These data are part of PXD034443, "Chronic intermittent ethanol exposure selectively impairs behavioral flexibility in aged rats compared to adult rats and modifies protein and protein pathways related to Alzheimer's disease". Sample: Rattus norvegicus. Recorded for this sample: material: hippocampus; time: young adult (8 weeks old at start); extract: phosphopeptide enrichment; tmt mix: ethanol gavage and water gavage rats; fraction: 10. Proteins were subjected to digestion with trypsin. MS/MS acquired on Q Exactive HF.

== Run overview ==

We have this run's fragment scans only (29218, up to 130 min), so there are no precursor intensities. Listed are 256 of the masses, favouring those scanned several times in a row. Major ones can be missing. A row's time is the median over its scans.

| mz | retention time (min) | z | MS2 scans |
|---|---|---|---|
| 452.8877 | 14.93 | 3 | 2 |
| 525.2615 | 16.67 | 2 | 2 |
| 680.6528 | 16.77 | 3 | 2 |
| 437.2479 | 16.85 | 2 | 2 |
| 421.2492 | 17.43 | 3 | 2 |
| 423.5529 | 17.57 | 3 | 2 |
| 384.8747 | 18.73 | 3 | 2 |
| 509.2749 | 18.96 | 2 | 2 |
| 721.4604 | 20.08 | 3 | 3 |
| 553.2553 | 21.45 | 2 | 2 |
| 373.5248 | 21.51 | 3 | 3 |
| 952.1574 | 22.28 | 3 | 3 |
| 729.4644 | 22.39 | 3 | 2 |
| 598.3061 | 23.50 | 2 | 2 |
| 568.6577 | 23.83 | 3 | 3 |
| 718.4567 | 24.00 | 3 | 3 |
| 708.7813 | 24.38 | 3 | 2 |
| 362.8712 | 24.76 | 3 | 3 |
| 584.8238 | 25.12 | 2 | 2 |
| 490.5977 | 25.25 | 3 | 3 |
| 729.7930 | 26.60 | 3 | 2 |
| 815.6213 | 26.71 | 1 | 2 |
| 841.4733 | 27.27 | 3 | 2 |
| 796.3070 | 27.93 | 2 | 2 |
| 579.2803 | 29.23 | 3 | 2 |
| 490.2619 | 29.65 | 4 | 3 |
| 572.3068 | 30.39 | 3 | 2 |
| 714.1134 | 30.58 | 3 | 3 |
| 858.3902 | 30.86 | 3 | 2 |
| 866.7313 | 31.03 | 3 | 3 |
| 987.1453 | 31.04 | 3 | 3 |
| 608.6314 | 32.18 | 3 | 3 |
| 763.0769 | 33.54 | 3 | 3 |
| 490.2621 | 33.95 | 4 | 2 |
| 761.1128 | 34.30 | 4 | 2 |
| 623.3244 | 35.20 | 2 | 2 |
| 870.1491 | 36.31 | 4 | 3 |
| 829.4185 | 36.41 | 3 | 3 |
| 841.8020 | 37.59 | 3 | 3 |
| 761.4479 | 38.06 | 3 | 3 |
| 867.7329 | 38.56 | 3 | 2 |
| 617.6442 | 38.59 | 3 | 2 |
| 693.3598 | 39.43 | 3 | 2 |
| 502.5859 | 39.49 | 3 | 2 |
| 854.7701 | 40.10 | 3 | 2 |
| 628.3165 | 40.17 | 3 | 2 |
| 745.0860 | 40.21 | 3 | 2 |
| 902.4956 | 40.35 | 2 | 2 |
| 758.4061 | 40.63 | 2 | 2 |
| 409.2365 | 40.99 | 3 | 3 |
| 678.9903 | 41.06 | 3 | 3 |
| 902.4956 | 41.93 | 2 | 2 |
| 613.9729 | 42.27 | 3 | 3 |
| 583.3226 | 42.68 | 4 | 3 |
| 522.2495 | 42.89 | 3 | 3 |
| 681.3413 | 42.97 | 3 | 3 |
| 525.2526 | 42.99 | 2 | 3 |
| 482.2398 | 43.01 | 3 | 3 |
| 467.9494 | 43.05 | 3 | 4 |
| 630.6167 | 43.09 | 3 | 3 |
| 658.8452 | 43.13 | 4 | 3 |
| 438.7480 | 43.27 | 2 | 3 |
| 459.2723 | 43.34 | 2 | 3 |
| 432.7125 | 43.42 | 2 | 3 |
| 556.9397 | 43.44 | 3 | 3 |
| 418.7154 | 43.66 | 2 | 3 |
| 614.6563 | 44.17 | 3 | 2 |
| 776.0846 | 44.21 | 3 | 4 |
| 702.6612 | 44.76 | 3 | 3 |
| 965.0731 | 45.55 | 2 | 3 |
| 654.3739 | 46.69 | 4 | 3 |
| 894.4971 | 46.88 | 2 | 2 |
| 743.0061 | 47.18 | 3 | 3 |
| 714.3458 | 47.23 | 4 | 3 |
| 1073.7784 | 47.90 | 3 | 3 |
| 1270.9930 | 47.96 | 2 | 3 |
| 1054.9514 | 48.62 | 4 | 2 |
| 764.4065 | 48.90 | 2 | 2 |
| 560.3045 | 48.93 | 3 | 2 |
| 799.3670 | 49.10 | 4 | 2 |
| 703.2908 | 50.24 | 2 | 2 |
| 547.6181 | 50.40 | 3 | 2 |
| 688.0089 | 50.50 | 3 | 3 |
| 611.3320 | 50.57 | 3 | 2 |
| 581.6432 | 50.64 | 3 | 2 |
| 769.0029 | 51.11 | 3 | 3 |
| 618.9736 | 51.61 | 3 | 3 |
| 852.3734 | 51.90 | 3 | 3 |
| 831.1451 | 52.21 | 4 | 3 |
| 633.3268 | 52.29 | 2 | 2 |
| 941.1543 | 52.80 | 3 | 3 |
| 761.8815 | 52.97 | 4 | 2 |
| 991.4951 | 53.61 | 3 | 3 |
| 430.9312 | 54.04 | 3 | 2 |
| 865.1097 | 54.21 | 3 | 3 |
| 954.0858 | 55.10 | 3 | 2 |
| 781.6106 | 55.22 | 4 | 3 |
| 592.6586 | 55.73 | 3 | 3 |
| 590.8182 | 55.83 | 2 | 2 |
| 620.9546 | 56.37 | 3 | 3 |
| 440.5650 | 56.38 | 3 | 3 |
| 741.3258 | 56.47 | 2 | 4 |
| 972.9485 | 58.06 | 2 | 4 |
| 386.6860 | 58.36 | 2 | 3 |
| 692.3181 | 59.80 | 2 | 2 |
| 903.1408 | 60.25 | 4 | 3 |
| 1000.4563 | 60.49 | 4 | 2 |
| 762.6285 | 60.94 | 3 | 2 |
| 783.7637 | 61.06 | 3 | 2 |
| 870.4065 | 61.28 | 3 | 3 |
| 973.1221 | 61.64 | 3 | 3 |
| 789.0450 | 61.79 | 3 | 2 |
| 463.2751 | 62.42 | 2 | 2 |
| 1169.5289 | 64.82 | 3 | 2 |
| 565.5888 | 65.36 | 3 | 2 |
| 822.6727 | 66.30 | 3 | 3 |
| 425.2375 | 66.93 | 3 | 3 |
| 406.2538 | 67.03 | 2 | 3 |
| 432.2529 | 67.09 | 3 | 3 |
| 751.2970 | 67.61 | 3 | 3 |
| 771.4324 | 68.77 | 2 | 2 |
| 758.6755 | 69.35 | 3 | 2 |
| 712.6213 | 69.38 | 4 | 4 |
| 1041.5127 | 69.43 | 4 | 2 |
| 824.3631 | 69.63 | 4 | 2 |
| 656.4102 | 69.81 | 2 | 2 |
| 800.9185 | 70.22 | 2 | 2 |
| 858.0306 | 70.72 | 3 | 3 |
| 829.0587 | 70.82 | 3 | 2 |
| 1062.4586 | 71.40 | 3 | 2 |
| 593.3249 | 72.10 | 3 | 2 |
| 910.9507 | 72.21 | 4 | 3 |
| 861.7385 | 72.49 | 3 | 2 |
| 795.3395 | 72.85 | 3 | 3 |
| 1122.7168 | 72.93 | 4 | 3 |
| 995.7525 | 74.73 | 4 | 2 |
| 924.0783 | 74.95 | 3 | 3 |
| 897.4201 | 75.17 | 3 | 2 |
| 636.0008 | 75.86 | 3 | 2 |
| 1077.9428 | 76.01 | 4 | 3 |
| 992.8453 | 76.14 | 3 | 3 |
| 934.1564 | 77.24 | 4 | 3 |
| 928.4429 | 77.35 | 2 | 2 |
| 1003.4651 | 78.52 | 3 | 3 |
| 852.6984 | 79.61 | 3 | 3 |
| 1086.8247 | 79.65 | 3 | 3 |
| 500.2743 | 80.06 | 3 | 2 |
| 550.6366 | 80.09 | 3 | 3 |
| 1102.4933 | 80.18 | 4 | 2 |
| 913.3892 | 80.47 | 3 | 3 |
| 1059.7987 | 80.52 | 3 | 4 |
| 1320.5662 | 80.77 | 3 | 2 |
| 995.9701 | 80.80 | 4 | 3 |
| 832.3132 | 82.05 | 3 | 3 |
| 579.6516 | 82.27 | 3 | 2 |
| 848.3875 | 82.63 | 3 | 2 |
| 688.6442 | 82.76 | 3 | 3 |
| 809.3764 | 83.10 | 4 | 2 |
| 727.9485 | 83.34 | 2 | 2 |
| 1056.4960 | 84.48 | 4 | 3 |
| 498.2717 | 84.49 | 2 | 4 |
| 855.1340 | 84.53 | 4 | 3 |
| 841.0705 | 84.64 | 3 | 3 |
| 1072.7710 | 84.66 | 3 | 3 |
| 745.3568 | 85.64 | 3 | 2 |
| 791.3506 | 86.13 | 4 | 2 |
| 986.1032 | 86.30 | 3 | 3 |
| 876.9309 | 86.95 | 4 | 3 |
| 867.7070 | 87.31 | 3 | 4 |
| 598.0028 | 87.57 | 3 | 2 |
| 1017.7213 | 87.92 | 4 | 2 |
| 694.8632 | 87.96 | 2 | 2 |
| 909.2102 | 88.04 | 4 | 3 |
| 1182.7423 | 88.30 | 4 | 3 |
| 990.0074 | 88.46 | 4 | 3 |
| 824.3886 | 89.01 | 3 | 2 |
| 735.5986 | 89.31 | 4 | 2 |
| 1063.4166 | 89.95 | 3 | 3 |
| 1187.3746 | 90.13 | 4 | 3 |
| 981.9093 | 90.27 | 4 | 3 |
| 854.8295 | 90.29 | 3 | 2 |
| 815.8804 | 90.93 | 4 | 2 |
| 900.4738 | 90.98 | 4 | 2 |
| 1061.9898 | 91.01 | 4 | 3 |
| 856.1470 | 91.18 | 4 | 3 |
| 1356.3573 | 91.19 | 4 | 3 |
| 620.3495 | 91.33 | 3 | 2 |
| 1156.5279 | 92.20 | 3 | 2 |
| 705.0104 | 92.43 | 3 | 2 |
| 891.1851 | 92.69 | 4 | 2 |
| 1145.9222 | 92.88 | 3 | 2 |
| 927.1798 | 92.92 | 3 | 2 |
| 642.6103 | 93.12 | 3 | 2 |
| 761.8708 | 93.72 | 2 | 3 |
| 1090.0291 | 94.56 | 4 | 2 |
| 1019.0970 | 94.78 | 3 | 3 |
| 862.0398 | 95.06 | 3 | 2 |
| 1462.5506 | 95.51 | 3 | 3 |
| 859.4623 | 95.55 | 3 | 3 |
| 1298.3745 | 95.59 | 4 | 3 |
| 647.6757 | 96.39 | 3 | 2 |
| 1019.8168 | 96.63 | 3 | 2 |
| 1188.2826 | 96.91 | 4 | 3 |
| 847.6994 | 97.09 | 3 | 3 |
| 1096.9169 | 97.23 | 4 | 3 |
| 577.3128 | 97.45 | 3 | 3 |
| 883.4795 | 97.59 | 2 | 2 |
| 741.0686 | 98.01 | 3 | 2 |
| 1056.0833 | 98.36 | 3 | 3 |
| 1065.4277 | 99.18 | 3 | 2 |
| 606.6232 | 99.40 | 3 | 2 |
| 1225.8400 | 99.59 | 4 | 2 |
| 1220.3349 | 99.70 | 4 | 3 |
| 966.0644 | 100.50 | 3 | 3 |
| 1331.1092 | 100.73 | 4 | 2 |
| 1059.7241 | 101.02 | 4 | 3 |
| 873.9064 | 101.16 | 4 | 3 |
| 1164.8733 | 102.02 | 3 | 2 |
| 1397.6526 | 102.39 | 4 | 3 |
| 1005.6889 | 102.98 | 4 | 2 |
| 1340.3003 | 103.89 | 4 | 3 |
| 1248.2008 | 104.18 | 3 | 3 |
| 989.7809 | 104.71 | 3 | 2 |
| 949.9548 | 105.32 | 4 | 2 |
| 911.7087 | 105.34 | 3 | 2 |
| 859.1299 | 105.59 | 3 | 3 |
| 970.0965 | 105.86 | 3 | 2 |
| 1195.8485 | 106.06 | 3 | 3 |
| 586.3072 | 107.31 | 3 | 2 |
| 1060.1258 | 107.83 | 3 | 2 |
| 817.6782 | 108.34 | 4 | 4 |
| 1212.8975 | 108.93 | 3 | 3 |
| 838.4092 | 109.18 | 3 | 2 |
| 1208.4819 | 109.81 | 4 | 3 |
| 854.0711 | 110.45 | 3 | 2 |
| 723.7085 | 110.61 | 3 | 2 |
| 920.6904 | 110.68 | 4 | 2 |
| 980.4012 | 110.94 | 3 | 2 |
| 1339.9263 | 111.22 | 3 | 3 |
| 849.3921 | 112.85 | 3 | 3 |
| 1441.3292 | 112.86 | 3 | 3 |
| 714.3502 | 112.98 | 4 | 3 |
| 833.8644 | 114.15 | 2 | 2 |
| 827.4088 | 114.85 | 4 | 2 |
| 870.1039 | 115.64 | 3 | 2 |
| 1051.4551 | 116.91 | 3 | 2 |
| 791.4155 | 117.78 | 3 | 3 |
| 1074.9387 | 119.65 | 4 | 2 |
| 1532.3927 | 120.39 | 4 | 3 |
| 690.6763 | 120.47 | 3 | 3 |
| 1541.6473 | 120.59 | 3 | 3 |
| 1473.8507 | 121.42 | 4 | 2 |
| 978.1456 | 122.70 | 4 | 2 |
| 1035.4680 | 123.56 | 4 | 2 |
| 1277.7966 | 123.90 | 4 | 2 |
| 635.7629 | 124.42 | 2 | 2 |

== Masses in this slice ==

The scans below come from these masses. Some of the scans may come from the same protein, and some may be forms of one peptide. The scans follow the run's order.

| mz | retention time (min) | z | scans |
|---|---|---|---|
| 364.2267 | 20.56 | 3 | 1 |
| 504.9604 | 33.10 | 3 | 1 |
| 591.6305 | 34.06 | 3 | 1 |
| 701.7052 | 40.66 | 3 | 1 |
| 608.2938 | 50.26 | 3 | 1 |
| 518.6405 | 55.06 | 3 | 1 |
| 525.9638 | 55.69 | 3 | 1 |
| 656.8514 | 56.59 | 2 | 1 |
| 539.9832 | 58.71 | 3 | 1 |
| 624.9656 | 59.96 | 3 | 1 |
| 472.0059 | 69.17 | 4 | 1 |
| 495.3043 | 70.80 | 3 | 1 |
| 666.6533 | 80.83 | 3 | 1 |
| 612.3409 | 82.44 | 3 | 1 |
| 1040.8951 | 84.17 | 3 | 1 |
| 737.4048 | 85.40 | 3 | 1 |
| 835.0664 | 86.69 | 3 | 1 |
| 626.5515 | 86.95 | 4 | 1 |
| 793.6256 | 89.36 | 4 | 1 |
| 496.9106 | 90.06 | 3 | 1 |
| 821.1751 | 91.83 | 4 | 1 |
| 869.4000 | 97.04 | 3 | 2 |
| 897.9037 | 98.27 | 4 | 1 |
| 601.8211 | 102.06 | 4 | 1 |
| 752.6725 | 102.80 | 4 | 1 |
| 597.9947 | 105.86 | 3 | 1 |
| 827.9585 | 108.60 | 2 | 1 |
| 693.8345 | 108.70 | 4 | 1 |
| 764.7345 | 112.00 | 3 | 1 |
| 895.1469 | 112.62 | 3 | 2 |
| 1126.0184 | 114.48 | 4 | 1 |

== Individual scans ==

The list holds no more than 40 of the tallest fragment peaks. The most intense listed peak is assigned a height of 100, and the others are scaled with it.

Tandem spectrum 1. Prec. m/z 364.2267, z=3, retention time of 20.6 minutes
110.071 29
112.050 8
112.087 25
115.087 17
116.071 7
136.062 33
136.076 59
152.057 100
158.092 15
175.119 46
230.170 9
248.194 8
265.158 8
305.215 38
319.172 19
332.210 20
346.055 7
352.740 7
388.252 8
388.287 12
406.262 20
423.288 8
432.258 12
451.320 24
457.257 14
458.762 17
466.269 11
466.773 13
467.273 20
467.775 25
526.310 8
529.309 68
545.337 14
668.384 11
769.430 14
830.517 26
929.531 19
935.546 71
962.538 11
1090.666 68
Best hit: [+304.2071]-TRPLGSR
How sure: very strong
From: Tripeptidyl-peptidase 2 (Tpp2, Q64560)
Explained peaks:
y1: 175.119
y3: 319.172
y4: 432.258
y5: 529.309
y5^2: 265.158
b1: 406.262
y1-17: 158.092
y6-17: 668.384
b2-17: 545.337
precursor: 1090.666
imm(R-17): 112.087
cleaved tag: 305.215

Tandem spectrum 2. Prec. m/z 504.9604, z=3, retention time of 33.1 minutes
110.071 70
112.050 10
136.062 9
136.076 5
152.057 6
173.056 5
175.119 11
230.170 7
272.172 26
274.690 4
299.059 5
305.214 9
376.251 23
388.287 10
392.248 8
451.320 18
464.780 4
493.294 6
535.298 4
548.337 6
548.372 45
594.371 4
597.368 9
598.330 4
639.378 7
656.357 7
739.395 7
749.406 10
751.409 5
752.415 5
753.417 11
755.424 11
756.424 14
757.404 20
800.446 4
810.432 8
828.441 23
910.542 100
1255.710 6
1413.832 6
Best hit: [+304.2071]-STYTAHPK[+304.2071]
How sure: very strong
From: Hepatocyte growth factor-regulated tyrosine kinase substrate (Hgs, Q9JJ50)
Explained peaks:
y1: 451.320
y2: 548.372
y2^2: 274.690
b1: 392.248
b2: 493.294
b3: 656.357
b4: 757.404
b5: 828.441
b4-18: 739.395
b5-18: 810.432
a5: 800.446
imm(H): 110.071
imm(Y): 136.076
cleaved tag: 305.214

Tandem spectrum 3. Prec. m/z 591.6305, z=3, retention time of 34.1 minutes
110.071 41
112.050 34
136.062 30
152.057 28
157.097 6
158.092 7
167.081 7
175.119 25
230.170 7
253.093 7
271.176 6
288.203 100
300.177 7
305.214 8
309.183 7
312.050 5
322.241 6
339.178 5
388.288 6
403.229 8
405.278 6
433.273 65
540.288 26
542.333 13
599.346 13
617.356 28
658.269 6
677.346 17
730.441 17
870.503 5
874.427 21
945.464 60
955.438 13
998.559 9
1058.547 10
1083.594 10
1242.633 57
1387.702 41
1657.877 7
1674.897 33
Best hit: [+304.2071]-QPSIAS[+79.9663]QHHDIR
How sure: very strong
From: Isoform C of Plasma membrane calcium-transporting ATPase 1 (Atp2b1, P11505-4) (or a close relative)
Explained peaks:
y1: 175.119
y2: 288.203
y3: 403.229
y4: 540.288
y5: 677.346
y5^2: 339.178
b1: 433.273
b3: 617.356
b4: 730.441
y1-17: 158.092
y2-17: 271.176
y7-98: 874.427
y8-98: 945.464
y9-98: 1058.547
y11-98: 1242.633
b3-18: 599.346
b6-98: 870.503
b7-98: 998.559
b10-98: 1387.702
a1: 405.278
internal HD: 253.093
imm(H): 110.071
cleaved tag: 305.214

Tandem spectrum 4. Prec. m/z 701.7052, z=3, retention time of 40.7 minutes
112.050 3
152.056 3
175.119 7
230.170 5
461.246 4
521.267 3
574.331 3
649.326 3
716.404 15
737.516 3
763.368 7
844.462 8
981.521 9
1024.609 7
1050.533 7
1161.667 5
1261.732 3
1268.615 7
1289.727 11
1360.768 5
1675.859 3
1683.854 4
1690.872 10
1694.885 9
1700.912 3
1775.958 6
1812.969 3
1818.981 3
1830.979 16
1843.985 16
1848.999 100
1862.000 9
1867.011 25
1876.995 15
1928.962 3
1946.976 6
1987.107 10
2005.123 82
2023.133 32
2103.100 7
Best hit: [+304.2071]-K[+304.2071]SMS[+79.9663]HQAAIASQR
How sure: strong
Other possibilities: [+304.2071]-K[+304.2071]S[+79.9663]MSHQAAIASQR (very weak)
From: Similar to Vacuolar protein sorting 26 homolog (VPS26 protein homolog), isoform CRA_a (Vps26b, M0R4K2)
Explained peaks (first sequence):
y1: 175.119
y4: 461.246
y5: 574.331
y7: 716.404
y8: 844.462
y9: 981.521
b1: 737.516
y10-98: 1050.533
y12-98: 1268.615
b4-98: 1024.609
b5-98: 1161.667
b6-98: 1289.727
b7-98: 1360.768
precursor: 2103.100

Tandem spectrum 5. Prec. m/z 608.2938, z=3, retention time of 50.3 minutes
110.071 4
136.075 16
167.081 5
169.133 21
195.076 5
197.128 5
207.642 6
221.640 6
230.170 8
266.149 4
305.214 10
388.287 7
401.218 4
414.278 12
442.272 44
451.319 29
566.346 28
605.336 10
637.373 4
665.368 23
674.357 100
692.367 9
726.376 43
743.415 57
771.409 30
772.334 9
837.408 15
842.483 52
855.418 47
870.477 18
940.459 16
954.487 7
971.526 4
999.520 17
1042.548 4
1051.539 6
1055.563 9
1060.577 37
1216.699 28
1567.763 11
Best hit: [+304.2071]-HYS[+79.9663]PVEC[+57.0215]DK[+304.2071]
How sure: very strong
From: Disks large homolog 2 (Dlg2, Q63622)
Explained peaks:
y1: 451.319
y2: 566.346
y3: 726.376
y4: 855.418
y5: 954.487
y6: 1051.539
b1: 442.272
b1^2: 221.640
b2: 605.336
b3: 772.334
y4-18: 837.408
b3-98: 674.357
b4-98: 771.409
b5-98: 870.477
b6-98: 999.520
a1: 414.278
internal PV-28: 169.133
internal PV: 197.128
imm(H): 110.071
imm(Y): 136.075
cleaved tag: 305.214

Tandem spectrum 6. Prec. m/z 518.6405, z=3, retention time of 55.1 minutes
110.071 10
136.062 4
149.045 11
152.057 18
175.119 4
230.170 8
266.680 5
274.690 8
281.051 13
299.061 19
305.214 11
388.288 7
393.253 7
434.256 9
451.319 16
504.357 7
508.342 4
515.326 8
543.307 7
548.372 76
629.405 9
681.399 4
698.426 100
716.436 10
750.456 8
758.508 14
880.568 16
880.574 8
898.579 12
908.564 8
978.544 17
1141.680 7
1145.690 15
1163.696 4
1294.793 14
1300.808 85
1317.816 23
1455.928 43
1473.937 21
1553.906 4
Best hit: [+304.2071]-RAPS[+79.9663]PIPK[+304.2071]
How sure: very strong
From: Ubiquitin-associated domain-containing protein 1 (Ubac1, Q5XIR9)
Explained peaks:
y1: 451.319
y2: 548.372
y2^2: 274.690
y4: 758.508
b2^2: 266.680
b3: 629.405
b2-17: 515.326
b4-98: 698.426
b6-98: 908.564
a2: 504.357
precursor: 1553.906
cleaved tag: 305.214

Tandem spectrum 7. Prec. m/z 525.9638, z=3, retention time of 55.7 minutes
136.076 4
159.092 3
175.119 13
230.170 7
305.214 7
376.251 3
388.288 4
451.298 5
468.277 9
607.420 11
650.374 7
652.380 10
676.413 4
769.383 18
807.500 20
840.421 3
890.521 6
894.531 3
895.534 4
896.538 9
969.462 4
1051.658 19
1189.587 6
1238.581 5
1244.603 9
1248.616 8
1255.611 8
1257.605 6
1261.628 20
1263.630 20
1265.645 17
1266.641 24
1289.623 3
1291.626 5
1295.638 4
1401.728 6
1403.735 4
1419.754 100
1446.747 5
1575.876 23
Best hit: [+304.2071]-YWDAEK[+304.2071]R
How sure: very strong
From: Aspartate aminotransferase, cytoplasmic (Got1, P13221)
Explained peaks:
y1: 175.119
y2: 607.420
y4: 807.500
b1: 468.277
b3: 769.383
b4: 840.421
b5: 969.462
precursor: 1575.876
imm(Y): 136.076
imm(W): 159.092
cleaved tag: 305.214

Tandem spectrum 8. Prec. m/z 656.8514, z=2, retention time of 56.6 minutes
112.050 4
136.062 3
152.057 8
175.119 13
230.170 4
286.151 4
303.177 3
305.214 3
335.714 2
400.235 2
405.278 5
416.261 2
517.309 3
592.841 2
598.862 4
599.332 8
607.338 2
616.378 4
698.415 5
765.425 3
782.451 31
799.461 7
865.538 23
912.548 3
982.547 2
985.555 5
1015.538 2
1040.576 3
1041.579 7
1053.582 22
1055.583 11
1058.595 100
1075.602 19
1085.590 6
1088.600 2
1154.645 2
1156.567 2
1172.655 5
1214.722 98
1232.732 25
Best hit: [+304.2071]-QPS[+79.9663]VTLQR
How sure: very strong
From: Disks large homolog 2 (Dlg2, Q63622)
Explained peaks:
y1: 175.119
y2: 303.177
y3: 416.261
y4: 517.309
y5: 616.378
y2-17: 286.151
y7-98: 782.451
b4-98: 698.415
b5-98: 799.461
b6-98: 912.548
a1: 405.278
cleaved tag: 305.214

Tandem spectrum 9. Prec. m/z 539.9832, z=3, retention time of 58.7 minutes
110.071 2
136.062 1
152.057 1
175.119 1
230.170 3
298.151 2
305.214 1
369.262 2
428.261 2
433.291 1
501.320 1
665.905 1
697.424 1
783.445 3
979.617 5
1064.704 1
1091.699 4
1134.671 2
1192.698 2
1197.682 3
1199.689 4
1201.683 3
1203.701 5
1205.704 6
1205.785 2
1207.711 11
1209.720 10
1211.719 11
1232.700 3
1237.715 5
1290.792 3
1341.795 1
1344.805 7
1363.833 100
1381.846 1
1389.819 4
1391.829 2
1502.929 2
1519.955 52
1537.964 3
Best hit: [+304.2071]-K[+304.2071]QNLLAS[+79.9663]R
How sure: strong
From: Voltage-dependent P/Q-type calcium channel subunit alpha-1A (Cacna1a, P54282)
Explained peaks:
y1: 175.119
b1^2: 369.262
b2^2: 433.291
b3: 979.617
b5: 1205.785
y4-98: 428.261
y7-98: 783.445
cleaved tag: 305.214

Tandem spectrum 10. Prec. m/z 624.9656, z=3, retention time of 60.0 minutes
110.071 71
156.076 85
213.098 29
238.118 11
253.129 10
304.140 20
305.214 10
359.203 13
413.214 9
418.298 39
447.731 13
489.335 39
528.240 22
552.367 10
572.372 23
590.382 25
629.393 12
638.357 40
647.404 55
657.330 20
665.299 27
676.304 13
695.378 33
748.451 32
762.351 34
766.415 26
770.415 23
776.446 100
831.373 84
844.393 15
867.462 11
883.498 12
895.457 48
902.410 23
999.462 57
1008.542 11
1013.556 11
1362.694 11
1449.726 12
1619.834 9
Best hit: [+304.2071]-LATGEPAS[+79.9663]PHDSLGH
How sure: very strong
From: Voltage-dependent P/Q-type calcium channel subunit alpha-1A (Cacna1a, P54282)
Explained peaks:
y1: 156.076
y2: 213.098
y4: 413.214
y5: 528.240
y6: 665.299
y7: 762.351
b1: 418.298
b2: 489.335
b3: 590.382
b4: 647.404
b5: 776.446
y8-98: 831.373
y9-98: 902.410
y10-98: 999.462
b3-18: 572.372
b4-18: 629.393
b8-98: 1013.556
b11-98: 1362.694
b12-98: 1449.726
b14-98: 1619.834
a5: 748.451
imm(H): 110.071
cleaved tag: 305.214

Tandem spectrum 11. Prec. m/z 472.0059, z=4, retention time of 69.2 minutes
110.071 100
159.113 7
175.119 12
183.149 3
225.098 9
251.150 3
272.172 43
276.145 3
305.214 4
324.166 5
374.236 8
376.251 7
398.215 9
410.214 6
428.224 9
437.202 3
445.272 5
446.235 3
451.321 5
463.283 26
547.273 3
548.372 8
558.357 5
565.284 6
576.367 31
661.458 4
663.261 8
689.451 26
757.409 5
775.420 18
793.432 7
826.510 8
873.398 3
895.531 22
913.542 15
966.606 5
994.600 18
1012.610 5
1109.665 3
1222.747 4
Best hit: [+304.2071]-ASLLHSVPLHSS[+79.9663]PR
How sure: strong
Other possibilities: [+304.2071]-ASLLHSVPLHS[+79.9663]SPR (very weak)
From: CLIP-associating protein 2 (Clasp2, Q99JD4)
Explained peaks (first sequence):
y1: 175.119
y2: 272.172
y5: 663.261
y7: 873.398
y7^2: 437.202
b1: 376.251
b2: 463.283
b3: 576.367
b4: 689.451
b5: 826.510
b6: 913.542
b7: 1012.610
b8: 1109.665
b9: 1222.747
y4-98: 428.224
y5-98: 565.284
y7-98: 775.420
b2-18: 445.272
b3-18: 558.357
b6-18: 895.531
b7-18: 994.600
a3: 548.372
a4: 661.458
internal HS: 225.098
internal LH: 251.150
internal HSV: 324.166
imm(H): 110.071
cleaved tag: 305.214

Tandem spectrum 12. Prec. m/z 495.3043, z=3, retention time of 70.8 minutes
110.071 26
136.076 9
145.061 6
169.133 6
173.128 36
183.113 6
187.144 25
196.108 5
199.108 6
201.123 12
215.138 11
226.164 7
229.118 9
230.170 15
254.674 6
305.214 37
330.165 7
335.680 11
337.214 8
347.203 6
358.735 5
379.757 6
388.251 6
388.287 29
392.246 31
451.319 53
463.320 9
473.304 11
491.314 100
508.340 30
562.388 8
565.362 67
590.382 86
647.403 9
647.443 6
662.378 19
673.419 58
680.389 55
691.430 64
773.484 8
Best hit: [+304.2071]-SVVTLDGGK[+304.2071]
How sure: very strong
From: Fatty acid-binding protein, heart (Fabp3, P07483)
Explained peaks:
y1: 451.319
y1^2: 226.164
y2: 508.340
y2^2: 254.674
y3: 565.362
y4: 680.389
b1: 392.246
b2: 491.314
b3: 590.382
b4: 691.430
y4-18: 662.378
b2-18: 473.304
b4-18: 673.419
a2: 463.320
a3: 562.388
internal VT-28: 173.128
internal VT-18: 183.113
internal TL-28: 187.144
internal VT: 201.123
internal TL: 215.138
internal LD: 229.118
internal TLD: 330.165
cleaved tag: 305.214

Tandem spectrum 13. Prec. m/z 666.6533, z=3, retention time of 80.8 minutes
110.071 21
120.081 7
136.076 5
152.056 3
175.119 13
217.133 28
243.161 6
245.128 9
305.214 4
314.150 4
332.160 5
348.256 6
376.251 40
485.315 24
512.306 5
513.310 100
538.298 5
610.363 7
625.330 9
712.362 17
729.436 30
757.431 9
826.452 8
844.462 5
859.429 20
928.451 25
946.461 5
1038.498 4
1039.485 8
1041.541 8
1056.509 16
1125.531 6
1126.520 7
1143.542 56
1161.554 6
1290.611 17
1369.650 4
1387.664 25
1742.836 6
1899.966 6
Best hit: [+304.2071]-AHPFSQS[+79.9663]FSSYSIR
How sure: very strong
From: Tumor protein D52-like 2, isoform CRA_b (Tpd52l2, A6KM07)
Explained peaks:
y1: 175.119
y4: 538.298
y5: 625.330
y6: 712.362
y7: 859.429
b1: 376.251
b2: 513.310
b3: 610.363
b4: 757.431
b5: 844.462
y8-98: 928.451
y9-98: 1056.509
y10-98: 1143.542
y11-98: 1290.611
y12-98: 1387.664
b5-18: 826.452
b7-98: 1041.541
a1: 348.256
a2: 485.315
a4: 729.436
internal PF-28: 217.133
internal PF: 245.128
internal PFS-18: 314.150
internal PFS: 332.160
imm(H): 110.071
imm(F): 120.081
imm(Y): 136.076
cleaved tag: 305.214

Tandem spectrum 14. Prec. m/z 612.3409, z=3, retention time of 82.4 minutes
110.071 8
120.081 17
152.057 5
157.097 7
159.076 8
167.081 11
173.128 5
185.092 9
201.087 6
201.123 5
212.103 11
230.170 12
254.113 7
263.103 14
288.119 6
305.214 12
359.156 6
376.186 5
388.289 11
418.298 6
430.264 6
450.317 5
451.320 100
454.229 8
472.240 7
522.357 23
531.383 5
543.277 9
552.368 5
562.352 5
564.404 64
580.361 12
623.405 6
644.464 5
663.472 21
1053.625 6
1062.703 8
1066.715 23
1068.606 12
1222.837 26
Best hit: ASAELALGENSEVLK[+304.2071]
How sure: very strong
From: Aspartate aminotransferase, mitochondrial (Got2, P00507)
Explained peaks:
y1: 451.320
y2: 564.404
y3: 663.472
b2: 159.076
b4: 359.156
b5: 472.240
b6: 543.277
b3-18: 212.103
b5-18: 454.229
internal AE: 201.087
internal SAE: 288.119
cleaved tag: 305.214

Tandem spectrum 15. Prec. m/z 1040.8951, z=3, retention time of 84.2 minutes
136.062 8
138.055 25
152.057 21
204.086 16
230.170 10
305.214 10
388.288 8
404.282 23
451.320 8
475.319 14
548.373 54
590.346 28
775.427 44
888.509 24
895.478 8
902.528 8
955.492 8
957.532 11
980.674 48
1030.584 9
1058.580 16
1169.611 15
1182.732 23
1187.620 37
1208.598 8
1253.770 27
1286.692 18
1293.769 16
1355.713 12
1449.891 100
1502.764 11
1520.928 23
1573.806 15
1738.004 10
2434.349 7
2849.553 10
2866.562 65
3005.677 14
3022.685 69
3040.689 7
Best hit: [+304.2071]-VADGQIS[+79.9663]TEVSEAPVASDK[+304.2071]PK[+304.2071]
How sure: moderate
Other possibilities: [+304.2071]-VADGQIST[+79.9663]EVSEAPVASDK[+304.2071]PK[+304.2071] (very weak)
From: Sodium- and chloride-dependent GABA transporter 1 (Slc6a1, P23978)
Explained peaks (first sequence):
y1: 451.320
y2: 548.373
y3: 980.674
y5: 1182.732
y6: 1253.770
y8: 1449.891
y9: 1520.928
b1: 404.282
b2: 475.319
b3: 590.346
b5: 775.427
b6: 888.509
b7-98: 957.532
b8-98: 1058.580
b9-98: 1187.620
b10-98: 1286.692
b12-98: 1502.764
b13-98: 1573.806
internal PVASDK[+304.2071]: 902.528
cleaved tag: 305.214

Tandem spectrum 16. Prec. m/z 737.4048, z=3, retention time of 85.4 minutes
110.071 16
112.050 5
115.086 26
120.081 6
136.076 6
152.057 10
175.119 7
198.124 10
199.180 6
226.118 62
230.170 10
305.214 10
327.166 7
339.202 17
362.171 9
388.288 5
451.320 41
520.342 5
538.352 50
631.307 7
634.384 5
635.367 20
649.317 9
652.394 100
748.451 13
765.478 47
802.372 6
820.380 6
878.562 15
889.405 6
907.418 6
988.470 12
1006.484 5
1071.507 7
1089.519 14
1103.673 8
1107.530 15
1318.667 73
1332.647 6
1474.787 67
Best hit: LSGSNPYTSVTPQIINSK[+304.2071]
How sure: very strong
From: Alpha-actinin-4 (Actn4, Q9QXQ0)
Explained peaks:
y1: 451.320
y2: 538.352
y3: 652.394
y4: 765.478
y5: 878.562
y7: 1103.673
b8: 820.380
b9: 907.418
b10: 1006.484
b11: 1107.530
b13: 1332.647
y2-18: 520.342
y3-18: 634.384
y3-17: 635.367
y4-17: 748.451
b4-18: 327.166
b8-18: 802.372
b9-18: 889.405
b10-18: 988.470
b11-18: 1089.519
internal PQ-28: 198.124
internal PQ: 226.118
internal PQI: 339.202
internal PYT: 362.171
internal PYTSVT: 649.317
imm(Y): 136.076
cleaved tag: 305.214

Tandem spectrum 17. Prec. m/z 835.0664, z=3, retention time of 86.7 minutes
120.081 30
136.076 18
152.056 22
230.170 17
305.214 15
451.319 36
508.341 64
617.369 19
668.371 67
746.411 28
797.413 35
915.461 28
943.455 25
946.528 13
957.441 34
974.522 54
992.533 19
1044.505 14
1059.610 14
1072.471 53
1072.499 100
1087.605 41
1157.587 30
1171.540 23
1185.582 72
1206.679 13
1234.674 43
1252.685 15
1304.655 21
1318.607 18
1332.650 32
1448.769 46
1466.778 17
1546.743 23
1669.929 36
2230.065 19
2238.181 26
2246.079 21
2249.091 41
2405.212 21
Best hit: [+304.2071]-RSS[+79.9663]EVEIFVDC[+57.0215]EC[+57.0215]GK[+304.2071]
How sure: weak
Other possibilities: [+304.2071]-RS[+79.9663]SEVEIFVDC[+57.0215]EC[+57.0215]GK[+304.2071] (weak)
From: Tryptophan 5-hydroxylase 2 (Tph2, Q8CGU9)
Explained peaks (first sequence):
y1: 451.319
y2: 508.341
y3: 668.371
y4: 797.413
y5: 957.441
y6: 1072.471
y7: 1171.540
y8: 1318.607
b5: 943.455
b6: 1072.499
b7: 1185.582
b8: 1332.650
b10: 1546.743
b3-98: 617.369
b4-98: 746.411
b6-98: 974.522
b7-98: 1087.605
b8-98: 1234.674
b10-98: 1448.769
a5: 915.461
a6: 1044.505
a7: 1157.587
a8: 1304.655
imm(F): 120.081
cleaved tag: 305.214

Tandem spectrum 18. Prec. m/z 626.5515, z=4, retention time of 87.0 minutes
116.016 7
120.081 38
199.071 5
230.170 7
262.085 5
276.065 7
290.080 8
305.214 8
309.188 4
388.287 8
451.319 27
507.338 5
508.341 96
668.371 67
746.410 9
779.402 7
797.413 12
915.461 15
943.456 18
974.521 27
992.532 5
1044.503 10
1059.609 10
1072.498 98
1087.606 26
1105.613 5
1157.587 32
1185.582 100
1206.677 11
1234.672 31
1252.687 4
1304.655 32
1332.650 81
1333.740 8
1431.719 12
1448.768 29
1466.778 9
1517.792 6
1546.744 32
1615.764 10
Best hit: [+304.2071]-RSS[+79.9663]EVEIFVDC[+57.0215]EC[+57.0215]GK[+304.2071]
How sure: moderate
Other possibilities: [+304.2071]-RS[+79.9663]SEVEIFVDC[+57.0215]EC[+57.0215]GK[+304.2071] (very weak)
From: Tryptophan 5-hydroxylase 2 (Tph2, Q8CGU9)
Explained peaks (first sequence):
y1: 451.319
y2: 508.341
y3: 668.371
y4: 797.413
b5: 943.456
b6: 1072.498
b7: 1185.582
b8: 1332.650
b9: 1431.719
b10: 1546.744
y4-18: 779.402
b3-98^2: 309.188
b4-98: 746.410
b6-98: 974.521
b7-98: 1087.606
b8-98: 1234.672
b9-98: 1333.740
b10-98: 1448.768
a5: 915.461
a6: 1044.503
a7: 1157.587
a8: 1304.655
internal C[+57.0215]E-28: 262.085
internal DC[+57.0215]: 276.065
internal C[+57.0215]E: 290.080
imm(F): 120.081
cleaved tag: 305.214

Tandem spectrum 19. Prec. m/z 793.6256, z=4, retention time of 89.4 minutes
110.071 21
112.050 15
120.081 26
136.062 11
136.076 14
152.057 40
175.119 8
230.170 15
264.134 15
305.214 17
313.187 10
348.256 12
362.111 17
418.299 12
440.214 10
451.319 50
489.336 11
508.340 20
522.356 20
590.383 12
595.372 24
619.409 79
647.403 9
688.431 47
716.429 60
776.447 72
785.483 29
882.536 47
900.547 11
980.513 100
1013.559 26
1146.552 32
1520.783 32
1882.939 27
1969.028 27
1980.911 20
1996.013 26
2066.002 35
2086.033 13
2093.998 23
Relative to scan 10, this peptide measures about 1298.60 Da heavier. The peaks in common include scan 10's b1, b2, b3, b4 and b5.
Best hit: [+304.2071]-LATGEPAS[+79.9663]PHDSLGHS[+79.9663]GLPPS[+79.9663]PAK[+304.2071]
How sure: weak
Other possibilities: [+304.2071]-LATGEPAS[+79.9663]PHDS[+79.9663]LGHSGLPPS[+79.9663]PAK[+304.2071] (weak)
From: Voltage-dependent P/Q-type calcium channel subunit alpha-1A (Cacna1a, P54282)
Explained peaks (first sequence):
y1: 451.319
y2: 522.356
y3: 619.409
y6: 980.513
b1: 418.299
b2: 489.336
b3: 590.383
b4: 647.403
b5: 776.447
y4-98: 688.431
y5-98: 785.483
y6-98: 882.536
b8-98: 1013.559
b17-98: 1980.911
b18-98: 2093.998
internal PPS[+79.9663]: 362.111
imm(H): 110.071
cleaved tag: 305.214

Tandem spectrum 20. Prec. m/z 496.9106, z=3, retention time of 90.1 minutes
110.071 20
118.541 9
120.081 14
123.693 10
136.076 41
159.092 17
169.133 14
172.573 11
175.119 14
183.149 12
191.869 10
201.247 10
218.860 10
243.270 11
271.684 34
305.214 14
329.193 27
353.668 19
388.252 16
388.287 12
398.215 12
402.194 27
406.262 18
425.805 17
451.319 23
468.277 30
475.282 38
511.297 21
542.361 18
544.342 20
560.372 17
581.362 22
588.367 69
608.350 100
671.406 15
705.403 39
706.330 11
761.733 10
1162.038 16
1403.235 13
Best hit: [+304.2071]-TS[+79.9663]LPPIS[+79.9663]PGR
How sure: very strong
From: Disks large homolog 2 (Dlg2, Q63622)
Explained peaks:
y1: 175.119
y3: 329.193
y6: 706.330
y6^2: 353.668
y7^2: 402.194
b1: 406.262
y4-98: 398.215
y5-98: 511.297
y6-98: 608.350
y7-98: 705.403
b2-98: 475.282
b3-98: 588.367
cleaved tag: 305.214

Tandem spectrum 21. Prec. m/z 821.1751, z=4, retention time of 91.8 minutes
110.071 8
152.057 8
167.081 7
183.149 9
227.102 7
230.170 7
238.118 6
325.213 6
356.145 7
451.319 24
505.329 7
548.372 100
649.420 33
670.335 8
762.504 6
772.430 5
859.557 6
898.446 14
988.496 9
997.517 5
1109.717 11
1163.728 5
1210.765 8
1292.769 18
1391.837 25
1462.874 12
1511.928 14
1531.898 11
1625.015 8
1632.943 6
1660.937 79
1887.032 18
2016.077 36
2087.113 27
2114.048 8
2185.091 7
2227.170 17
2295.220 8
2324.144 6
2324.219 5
Best hit: [+304.2071]-SLPK[+304.2071]EEVAS[+79.9663]EPEEAAS[+79.9663]PITPK[+304.2071]
How sure: very strong
From: Nucleolar protein 56 (Nop56, F7FCF9)
Explained peaks:
y1: 451.319
y2: 548.372
y3: 649.420
y3^2: 325.213
y4: 762.504
y5: 859.557
b2: 505.329
b5: 1163.728
b6: 1292.769
b7: 1391.837
b8: 1462.874
b13: 2114.048
b14: 2185.091
b9-98: 1531.898
b10-98: 1660.937
b12-98: 1887.032
b13-98: 2016.077
b14-98: 2087.113
internal EP: 227.102
internal EPE: 356.145

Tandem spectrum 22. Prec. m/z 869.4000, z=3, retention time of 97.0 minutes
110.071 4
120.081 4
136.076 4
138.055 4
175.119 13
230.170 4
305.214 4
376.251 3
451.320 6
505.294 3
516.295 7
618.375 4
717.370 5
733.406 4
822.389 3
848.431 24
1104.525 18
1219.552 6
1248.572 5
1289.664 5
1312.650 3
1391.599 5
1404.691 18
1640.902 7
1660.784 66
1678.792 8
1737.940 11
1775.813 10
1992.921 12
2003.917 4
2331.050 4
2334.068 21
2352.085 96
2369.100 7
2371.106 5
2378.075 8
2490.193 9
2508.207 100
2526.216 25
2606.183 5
Best hit: [+304.2071]-AELDDLRGDDFNGS[+79.9663]SNPLMR
How sure: strong
From: MTCL family member 3 (Mtcl3, A0ABK0L8H3)
Explained peaks:
y1: 175.119
y4: 516.295
y6: 717.370
b1: 376.251
b2: 505.294
b3: 618.375
b4: 733.406
b5: 848.431
b9: 1289.664
b10: 1404.691
y10-98: 1104.525
y11-98: 1219.552
y13-98: 1391.599
y15-98: 1660.784
y16-98: 1775.813
y18-98: 2003.917
b16-98: 1992.921
precursor: 2606.183
imm(F): 120.081
cleaved tag: 305.214

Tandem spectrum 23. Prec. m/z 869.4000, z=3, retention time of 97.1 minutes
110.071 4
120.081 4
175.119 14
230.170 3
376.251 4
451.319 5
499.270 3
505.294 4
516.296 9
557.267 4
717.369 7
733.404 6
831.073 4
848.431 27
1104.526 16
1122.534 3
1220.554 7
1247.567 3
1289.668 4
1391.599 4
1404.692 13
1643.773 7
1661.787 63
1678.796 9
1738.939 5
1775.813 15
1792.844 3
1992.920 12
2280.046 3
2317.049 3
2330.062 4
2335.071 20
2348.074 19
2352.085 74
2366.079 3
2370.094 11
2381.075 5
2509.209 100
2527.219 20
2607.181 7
The same precursor as scan 22 and at about the same time. Shared peaks include that scan's b2, b4, b5, b9, b10, y1, y4 and y6.
Best hit: [+304.2071]-AELDDLRGDDFNGS[+79.9663]SNPLMR
How sure: strong
From: MTCL family member 3 (Mtcl3, A0ABK0L8H3)
Explained peaks:
y1: 175.119
y4: 516.296
y6: 717.369
b1: 376.251
b2: 505.294
b4: 733.404
b5: 848.431
b9: 1289.668
b10: 1404.692
y4-17: 499.270
y10-98: 1104.526
y13-98: 1391.599
y16-98: 1775.813
b16-98: 1992.920
imm(F): 120.081

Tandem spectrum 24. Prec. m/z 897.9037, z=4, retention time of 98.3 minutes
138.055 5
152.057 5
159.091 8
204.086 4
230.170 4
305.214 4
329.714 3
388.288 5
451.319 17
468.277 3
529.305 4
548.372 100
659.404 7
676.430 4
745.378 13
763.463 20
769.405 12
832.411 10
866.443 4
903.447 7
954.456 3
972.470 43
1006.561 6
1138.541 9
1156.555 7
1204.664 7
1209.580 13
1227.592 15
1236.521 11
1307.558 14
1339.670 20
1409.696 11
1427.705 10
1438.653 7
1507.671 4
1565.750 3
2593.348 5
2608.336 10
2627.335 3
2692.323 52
Best hit: [+304.2071]-SHSESAS[+79.9663]PSALSS[+79.9663]S[+79.9663]PNNLSPTGWSQPK[+304.2071]
How sure: weak
Other possibilities: [+304.2071]-SHSESAS[+79.9663]PSALSS[+79.9663]SPNNLS[+79.9663]PTGWSQPK[+304.2071] (very weak); [+304.2071]-SHSESAS[+79.9663]PSALS[+79.9663]SSPNNLS[+79.9663]PTGWSQPK[+304.2071] (very weak); [+304.2071]-SHSESAS[+79.9663]PSALS[+79.9663]SS[+79.9663]PNNLSPTGWSQPK[+304.2071] (very weak)
From: RAF proto-oncogene serine/threonine-protein kinase (Raf1, P11345)
Explained peaks (first sequence):
y1: 451.319
y2: 548.372
y3: 676.430
y4: 763.463
y6: 1006.561
y8: 1204.664
b2: 529.305
b4: 745.378
b5: 832.411
b6: 903.447
b11: 1438.653
y3-17: 659.404
b7-98: 972.470
b9-98: 1156.555
b9-18: 1236.521
b10-98: 1227.592
b10-18: 1307.558
b12-98: 1427.705
b12-18: 1507.671
imm(W): 159.091
cleaved tag: 305.214

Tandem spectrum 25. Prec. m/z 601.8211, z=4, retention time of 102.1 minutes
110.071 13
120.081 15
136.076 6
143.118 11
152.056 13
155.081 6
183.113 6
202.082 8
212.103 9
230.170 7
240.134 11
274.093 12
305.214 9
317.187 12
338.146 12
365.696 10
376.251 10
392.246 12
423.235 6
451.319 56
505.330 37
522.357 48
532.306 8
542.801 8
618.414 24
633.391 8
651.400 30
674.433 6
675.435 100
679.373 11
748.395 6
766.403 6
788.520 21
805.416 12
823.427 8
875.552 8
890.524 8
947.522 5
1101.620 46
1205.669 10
Best hit: [+304.2071]-SLLGLSNSEPNGS[+79.9663]IEAK[+304.2071]
How sure: very strong
From: Striatin-3 (Strn3, P58405)
Explained peaks:
y1: 451.319
y2: 522.357
y3: 651.400
b1: 392.246
b2: 505.330
b3: 618.414
b4: 675.435
b5: 788.520
b6: 875.552
b9: 1205.669
y3-18: 633.391
y6-98: 890.524
y8-98: 1101.620
internal SN: 202.082
internal PN: 212.103
cleaved tag: 305.214

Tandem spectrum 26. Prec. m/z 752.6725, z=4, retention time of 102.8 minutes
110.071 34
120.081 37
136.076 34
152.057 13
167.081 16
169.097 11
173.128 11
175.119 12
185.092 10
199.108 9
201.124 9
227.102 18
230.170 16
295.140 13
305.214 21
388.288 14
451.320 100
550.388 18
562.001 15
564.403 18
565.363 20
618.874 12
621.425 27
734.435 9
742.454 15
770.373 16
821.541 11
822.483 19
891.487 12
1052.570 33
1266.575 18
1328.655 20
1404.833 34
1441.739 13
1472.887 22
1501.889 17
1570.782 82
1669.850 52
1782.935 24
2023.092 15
Best hit: [+304.2071]-AK[+304.2071]EVAEVS[+79.9663]PLSAANMSIAVK[+304.2071]
How sure: moderate
Other possibilities: [+304.2071]-AK[+304.2071]EVAEVSPLS[+79.9663]AANMSIAVK[+304.2071] (very weak)
From: Voltage-dependent P/Q-type calcium channel subunit alpha-1A (Cacna1a, P54282)
Explained peaks (first sequence):
y1: 451.320
y2: 550.388
y3: 621.425
y5: 821.541
b6^2: 618.874
b8-98: 1404.833
b9-98: 1501.889
b11-18^2: 891.487
cleaved tag: 305.214

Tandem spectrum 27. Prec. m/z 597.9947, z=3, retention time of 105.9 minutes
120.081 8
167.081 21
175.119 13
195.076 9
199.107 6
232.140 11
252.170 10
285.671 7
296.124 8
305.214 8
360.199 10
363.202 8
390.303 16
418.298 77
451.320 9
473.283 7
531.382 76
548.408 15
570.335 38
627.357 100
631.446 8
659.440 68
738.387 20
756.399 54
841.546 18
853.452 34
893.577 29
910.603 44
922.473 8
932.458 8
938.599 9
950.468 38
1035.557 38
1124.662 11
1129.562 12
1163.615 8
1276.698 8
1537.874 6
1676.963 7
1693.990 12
Best hit: [+304.2071]-ILQIS[+79.9663]PEGPLQGR
How sure: very strong
From: Dedicator of cytokinesis 10 (Dock10, A0ABK0KZN9)
Explained peaks:
y1: 175.119
y2: 232.140
y3: 360.199
y4: 473.283
y5: 570.335
y5^2: 285.671
y6: 627.357
y7: 756.399
y8: 853.452
b1: 418.298
b2: 531.382
b3: 659.440
y7-18: 738.387
y9-98: 922.473
y10-98: 1035.557
y11-98: 1163.615
y12-98: 1276.698
b5-98: 841.546
b6-98: 938.599
b8-98: 1124.662
a1: 390.303
a3: 631.446
cleaved tag: 305.214

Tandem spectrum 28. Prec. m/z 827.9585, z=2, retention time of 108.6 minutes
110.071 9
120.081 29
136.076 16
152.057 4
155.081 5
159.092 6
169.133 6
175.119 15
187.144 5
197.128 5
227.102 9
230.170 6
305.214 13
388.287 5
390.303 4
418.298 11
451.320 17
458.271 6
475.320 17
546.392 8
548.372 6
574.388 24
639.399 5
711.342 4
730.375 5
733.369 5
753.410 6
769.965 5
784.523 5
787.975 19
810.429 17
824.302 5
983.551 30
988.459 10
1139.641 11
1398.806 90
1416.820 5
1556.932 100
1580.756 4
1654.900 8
Best hit: [+304.2071]-LGVPIVTDS[+79.9663]TLR
How sure: moderate
Other possibilities: [+304.2071]-LGVPIVTDST[+79.9663]LR (very weak); [+304.2071]-LGVPIVT[+79.9663]DSTLR (very weak)
From: Syntaxin-binding protein 1 (Stxbp1, P61765)
Explained peaks (first sequence):
y1: 175.119
b1: 418.298
b2: 475.320
b3: 574.388
b5: 784.523
y4-98: 458.271
y9-98: 983.551
y11-98: 1139.641
a1: 390.303
a3: 546.392
precursor: 1654.900
cleaved tag: 305.214

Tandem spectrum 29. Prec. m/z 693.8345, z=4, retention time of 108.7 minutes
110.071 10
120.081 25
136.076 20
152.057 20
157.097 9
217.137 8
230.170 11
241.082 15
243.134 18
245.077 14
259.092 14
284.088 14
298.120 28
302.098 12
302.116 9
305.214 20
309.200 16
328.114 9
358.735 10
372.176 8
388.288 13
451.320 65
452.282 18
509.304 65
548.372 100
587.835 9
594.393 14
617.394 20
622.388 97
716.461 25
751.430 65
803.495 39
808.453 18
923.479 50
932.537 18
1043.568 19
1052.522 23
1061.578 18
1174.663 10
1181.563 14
Best hit: [+304.2071]-FGLEGDEESTMLEESVS[+79.9663]PK[+304.2071]
How sure: very strong
From: Talin 2 (Tln2, D3ZA84)
Explained peaks:
y1: 451.320
y2: 548.372
b1: 452.282
b2: 509.304
b3: 622.388
b4: 751.430
b5: 808.453
b6: 923.479
b7: 1052.522
b8: 1181.563
y3-98: 617.394
y3-98^2: 309.200
y4-98: 716.461
y4-98^2: 358.735
y5-98: 803.495
y6-98: 932.537
y7-98: 1061.578
y8-98: 1174.663
y8-98^2: 587.835
a3: 594.393
internal EE-18: 241.082
internal LE: 243.134
internal DE: 245.077
internal EE: 259.092
internal EGD-18: 284.088
internal EGD: 302.098
internal LEE: 372.176
imm(F): 120.081
cleaved tag: 305.214

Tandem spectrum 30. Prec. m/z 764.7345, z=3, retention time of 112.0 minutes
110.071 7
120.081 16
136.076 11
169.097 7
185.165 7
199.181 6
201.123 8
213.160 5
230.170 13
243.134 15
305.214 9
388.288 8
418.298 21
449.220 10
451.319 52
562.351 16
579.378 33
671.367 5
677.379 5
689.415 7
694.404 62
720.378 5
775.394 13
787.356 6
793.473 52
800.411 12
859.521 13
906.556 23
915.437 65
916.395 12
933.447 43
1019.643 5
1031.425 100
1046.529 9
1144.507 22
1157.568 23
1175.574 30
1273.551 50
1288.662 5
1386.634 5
Best hit: [+304.2071]-LS[+79.9663]SDEDLEIIVDQK[+304.2071]
How sure: weak
Other possibilities: [+304.2071]-LSS[+79.9663]DEDLEIIVDQK[+304.2071] (weak)
From: Peroxisomal biogenesis factor 5-like (Pex5l, A0A8I6A617)
Explained peaks (first sequence):
y1: 451.319
y2: 579.378
y3: 694.404
y4: 793.473
y5: 906.556
y6: 1019.643
b1: 418.298
b4: 787.356
b5: 916.395
b6: 1031.425
b7: 1144.507
b8: 1273.551
b9: 1386.634
y2-17: 562.351
y3-17: 677.379
b6-98: 933.447
b7-98: 1046.529
b8-98: 1175.574
b9-98: 1288.662
internal IV-28: 185.165
internal IV: 213.160
internal LE: 243.134
cleaved tag: 305.214

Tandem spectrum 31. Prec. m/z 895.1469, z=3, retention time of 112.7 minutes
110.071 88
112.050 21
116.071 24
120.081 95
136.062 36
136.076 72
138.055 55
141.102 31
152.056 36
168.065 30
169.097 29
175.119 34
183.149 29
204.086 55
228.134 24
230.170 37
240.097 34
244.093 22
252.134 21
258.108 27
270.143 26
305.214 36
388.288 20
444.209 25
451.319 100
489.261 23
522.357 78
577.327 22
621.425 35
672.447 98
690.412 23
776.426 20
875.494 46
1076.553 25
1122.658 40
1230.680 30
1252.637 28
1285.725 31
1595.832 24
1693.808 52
Best hit: [+304.2071]-EVGWVQQVPNTTTLPATLPSSGP
How sure: weak
From: Cytoglobin (Cygb, Q921A4), if the peptide is right
Explained peaks:
y1: 116.071
y5: 444.209
b4: 776.426
b5: 875.494
b8: 1230.680
cleaved tag: 305.214

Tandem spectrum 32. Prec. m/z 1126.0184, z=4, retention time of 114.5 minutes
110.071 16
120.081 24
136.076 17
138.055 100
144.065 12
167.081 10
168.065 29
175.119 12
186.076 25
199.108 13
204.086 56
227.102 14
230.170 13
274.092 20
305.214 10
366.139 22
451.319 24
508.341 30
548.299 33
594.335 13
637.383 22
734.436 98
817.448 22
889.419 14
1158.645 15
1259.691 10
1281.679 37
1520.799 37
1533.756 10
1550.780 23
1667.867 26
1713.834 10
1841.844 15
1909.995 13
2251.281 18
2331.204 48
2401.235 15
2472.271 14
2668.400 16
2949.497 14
Best hit: [+304.2071]-RPSGDVLETFNFLENADDS[+79.9663]DEEENDMIEGIPEGK[+304.2071] picked at isotope +1
How sure: moderate
Other possibilities: [+304.2071]-RPSGDVLETFNFLENADDS[+79.9663]DEEEN[+0.9840]DMIEGIPEGK[+304.2071] (very weak); [+304.2071]-RPSGDVLETFNFLEN[+0.9840]ADDS[+79.9663]DEEENDMIEGIPEGK[+304.2071] (very weak)
From: Striatin-3 (Strn3, P58405)
Explained peaks (first sequence):
y1: 451.319
y2: 508.341
y3: 637.383
y4: 734.436
b5: 817.448
b8: 1158.645
b9: 1259.691
b11: 1520.799
b12: 1667.867
b14: 1909.995
imm(F): 120.081
cleaved tag: 305.214

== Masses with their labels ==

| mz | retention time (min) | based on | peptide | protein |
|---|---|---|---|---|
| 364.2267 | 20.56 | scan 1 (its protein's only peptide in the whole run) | [+304.2071]-TRPLGSR | Tpp2 (rests on one peptide) |
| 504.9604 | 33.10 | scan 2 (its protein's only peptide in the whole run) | [+304.2071]-STYTAHPK[+304.2071] | Hgs (rests on one peptide) |
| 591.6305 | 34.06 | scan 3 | [+304.2071]-QPSIAS[+79.9663]QHHDIR | Atp2b1 (or a close relative) |
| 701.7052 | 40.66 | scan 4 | [+304.2071]-K[+304.2071]SMS[+79.9663]HQAAIASQR (site uncertain) | Vps26b |
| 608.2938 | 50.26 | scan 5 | [+304.2071]-HYS[+79.9663]PVEC[+57.0215]DK[+304.2071] | Dlg2 |
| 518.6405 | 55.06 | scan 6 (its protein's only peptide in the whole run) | [+304.2071]-RAPS[+79.9663]PIPK[+304.2071] | Ubac1 (rests on one peptide) |
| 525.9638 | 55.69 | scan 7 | [+304.2071]-YWDAEK[+304.2071]R | Got1 |
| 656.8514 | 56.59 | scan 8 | [+304.2071]-QPS[+79.9663]VTLQR | Dlg2 |
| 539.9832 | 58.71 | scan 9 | [+304.2071]-K[+304.2071]QNLLAS[+79.9663]R | Cacna1a |
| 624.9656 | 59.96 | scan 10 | [+304.2071]-LATGEPAS[+79.9663]PHDSLGH | Cacna1a |
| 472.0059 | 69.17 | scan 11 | [+304.2071]-ASLLHSVPLHSS[+79.9663]PR (site uncertain) | Clasp2 |
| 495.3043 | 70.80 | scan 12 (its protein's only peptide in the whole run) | [+304.2071]-SVVTLDGGK[+304.2071] | Fabp3 (rests on one peptide) |
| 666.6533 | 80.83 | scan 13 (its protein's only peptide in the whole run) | [+304.2071]-AHPFSQS[+79.9663]FSSYSIR | Tpd52l2 (rests on one peptide) |
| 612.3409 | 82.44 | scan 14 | ASAELALGENSEVLK[+304.2071] | Got2 |
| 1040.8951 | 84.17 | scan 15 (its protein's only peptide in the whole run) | [+304.2071]-VADGQIS[+79.9663]TEVSEAPVASDK[+304.2071]PK[+304.2071] (site uncertain) | Slc6a1 (rests on one peptide) |
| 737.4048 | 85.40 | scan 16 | LSGSNPYTSVTPQIINSK[+304.2071] | Actn4 |
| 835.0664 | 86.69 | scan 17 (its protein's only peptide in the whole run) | [+304.2071]-RSS[+79.9663]EVEIFVDC[+57.0215]EC[+57.0215]GK[+304.2071] (site uncertain) | Tph2 (rests on one peptide) |
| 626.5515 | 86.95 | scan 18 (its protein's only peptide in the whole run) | [+304.2071]-RSS[+79.9663]EVEIFVDC[+57.0215]EC[+57.0215]GK[+304.2071] (site uncertain) | Tph2 (rests on one peptide) |
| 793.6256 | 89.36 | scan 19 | [+304.2071]-LATGEPAS[+79.9663]PHDSLGHS[+79.9663]GLPPS[+79.9663]PAK[+304.2071] (site uncertain) | Cacna1a |
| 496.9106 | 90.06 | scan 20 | [+304.2071]-TS[+79.9663]LPPIS[+79.9663]PGR | Dlg2 |
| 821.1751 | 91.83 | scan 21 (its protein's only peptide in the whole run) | [+304.2071]-SLPK[+304.2071]EEVAS[+79.9663]EPEEAAS[+79.9663]PITPK[+304.2071] | Nop56 (rests on one peptide) |
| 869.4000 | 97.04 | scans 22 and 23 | [+304.2071]-AELDDLRGDDFNGS[+79.9663]SNPLMR | Mtcl3 |
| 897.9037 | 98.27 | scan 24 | [+304.2071]-SHSESAS[+79.9663]PSALSS[+79.9663]S[+79.9663]PNNLSPTGWSQPK[+304.2071] (site uncertain) | Raf1 |
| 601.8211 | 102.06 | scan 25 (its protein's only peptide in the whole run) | [+304.2071]-SLLGLSNSEPNGS[+79.9663]IEAK[+304.2071] | Strn3 (rests on one peptide) |
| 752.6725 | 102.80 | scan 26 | [+304.2071]-AK[+304.2071]EVAEVS[+79.9663]PLSAANMSIAVK[+304.2071] (site uncertain) | Cacna1a |
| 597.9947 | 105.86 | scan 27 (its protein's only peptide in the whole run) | [+304.2071]-ILQIS[+79.9663]PEGPLQGR | Dock10 (rests on one peptide) |
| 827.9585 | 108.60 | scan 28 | [+304.2071]-LGVPIVTDS[+79.9663]TLR (site uncertain) | Stxbp1 |
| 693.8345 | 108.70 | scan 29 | [+304.2071]-FGLEGDEESTMLEESVS[+79.9663]PK[+304.2071] | Tln2 |
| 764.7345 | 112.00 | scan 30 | [+304.2071]-LS[+79.9663]SDEDLEIIVDQK[+304.2071] (site uncertain) | Pex5l |
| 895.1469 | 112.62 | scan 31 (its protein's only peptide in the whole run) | [+304.2071]-EVGWVQQVPNTTTLPATLPSSGP (uncertain) | Cygb, if the peptide is right (rests on one peptide) |
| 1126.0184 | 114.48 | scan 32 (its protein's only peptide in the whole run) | [+304.2071]-RPSGDVLETFNFLENADDS[+79.9663]DEEENDMIEGIPEGK[+304.2071] picked at isotope +1 (uncertain) | Strn3 (rests on one peptide) |

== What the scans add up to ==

- Scans 5, 8 and 20: 3 peptides of Disks large homolog 2 (Dlg2, Q63622). These scans cover residues 317-326, 363-371 and 404-411 of its 852 residues.
- Scans 9, 10, 19 and 26: 4 peptides of Voltage-dependent P/Q-type calcium channel subunit alpha-1A (Cacna1a, P54282). These scans cover residues 745-764, 786-793 and 1031-1054 of its 2212 residues.
- Scans 25 and 32: 2 peptides of Striatin-3 (Strn3, P58405). These scans cover residues 200-216 and 237-270 of its 794 residues.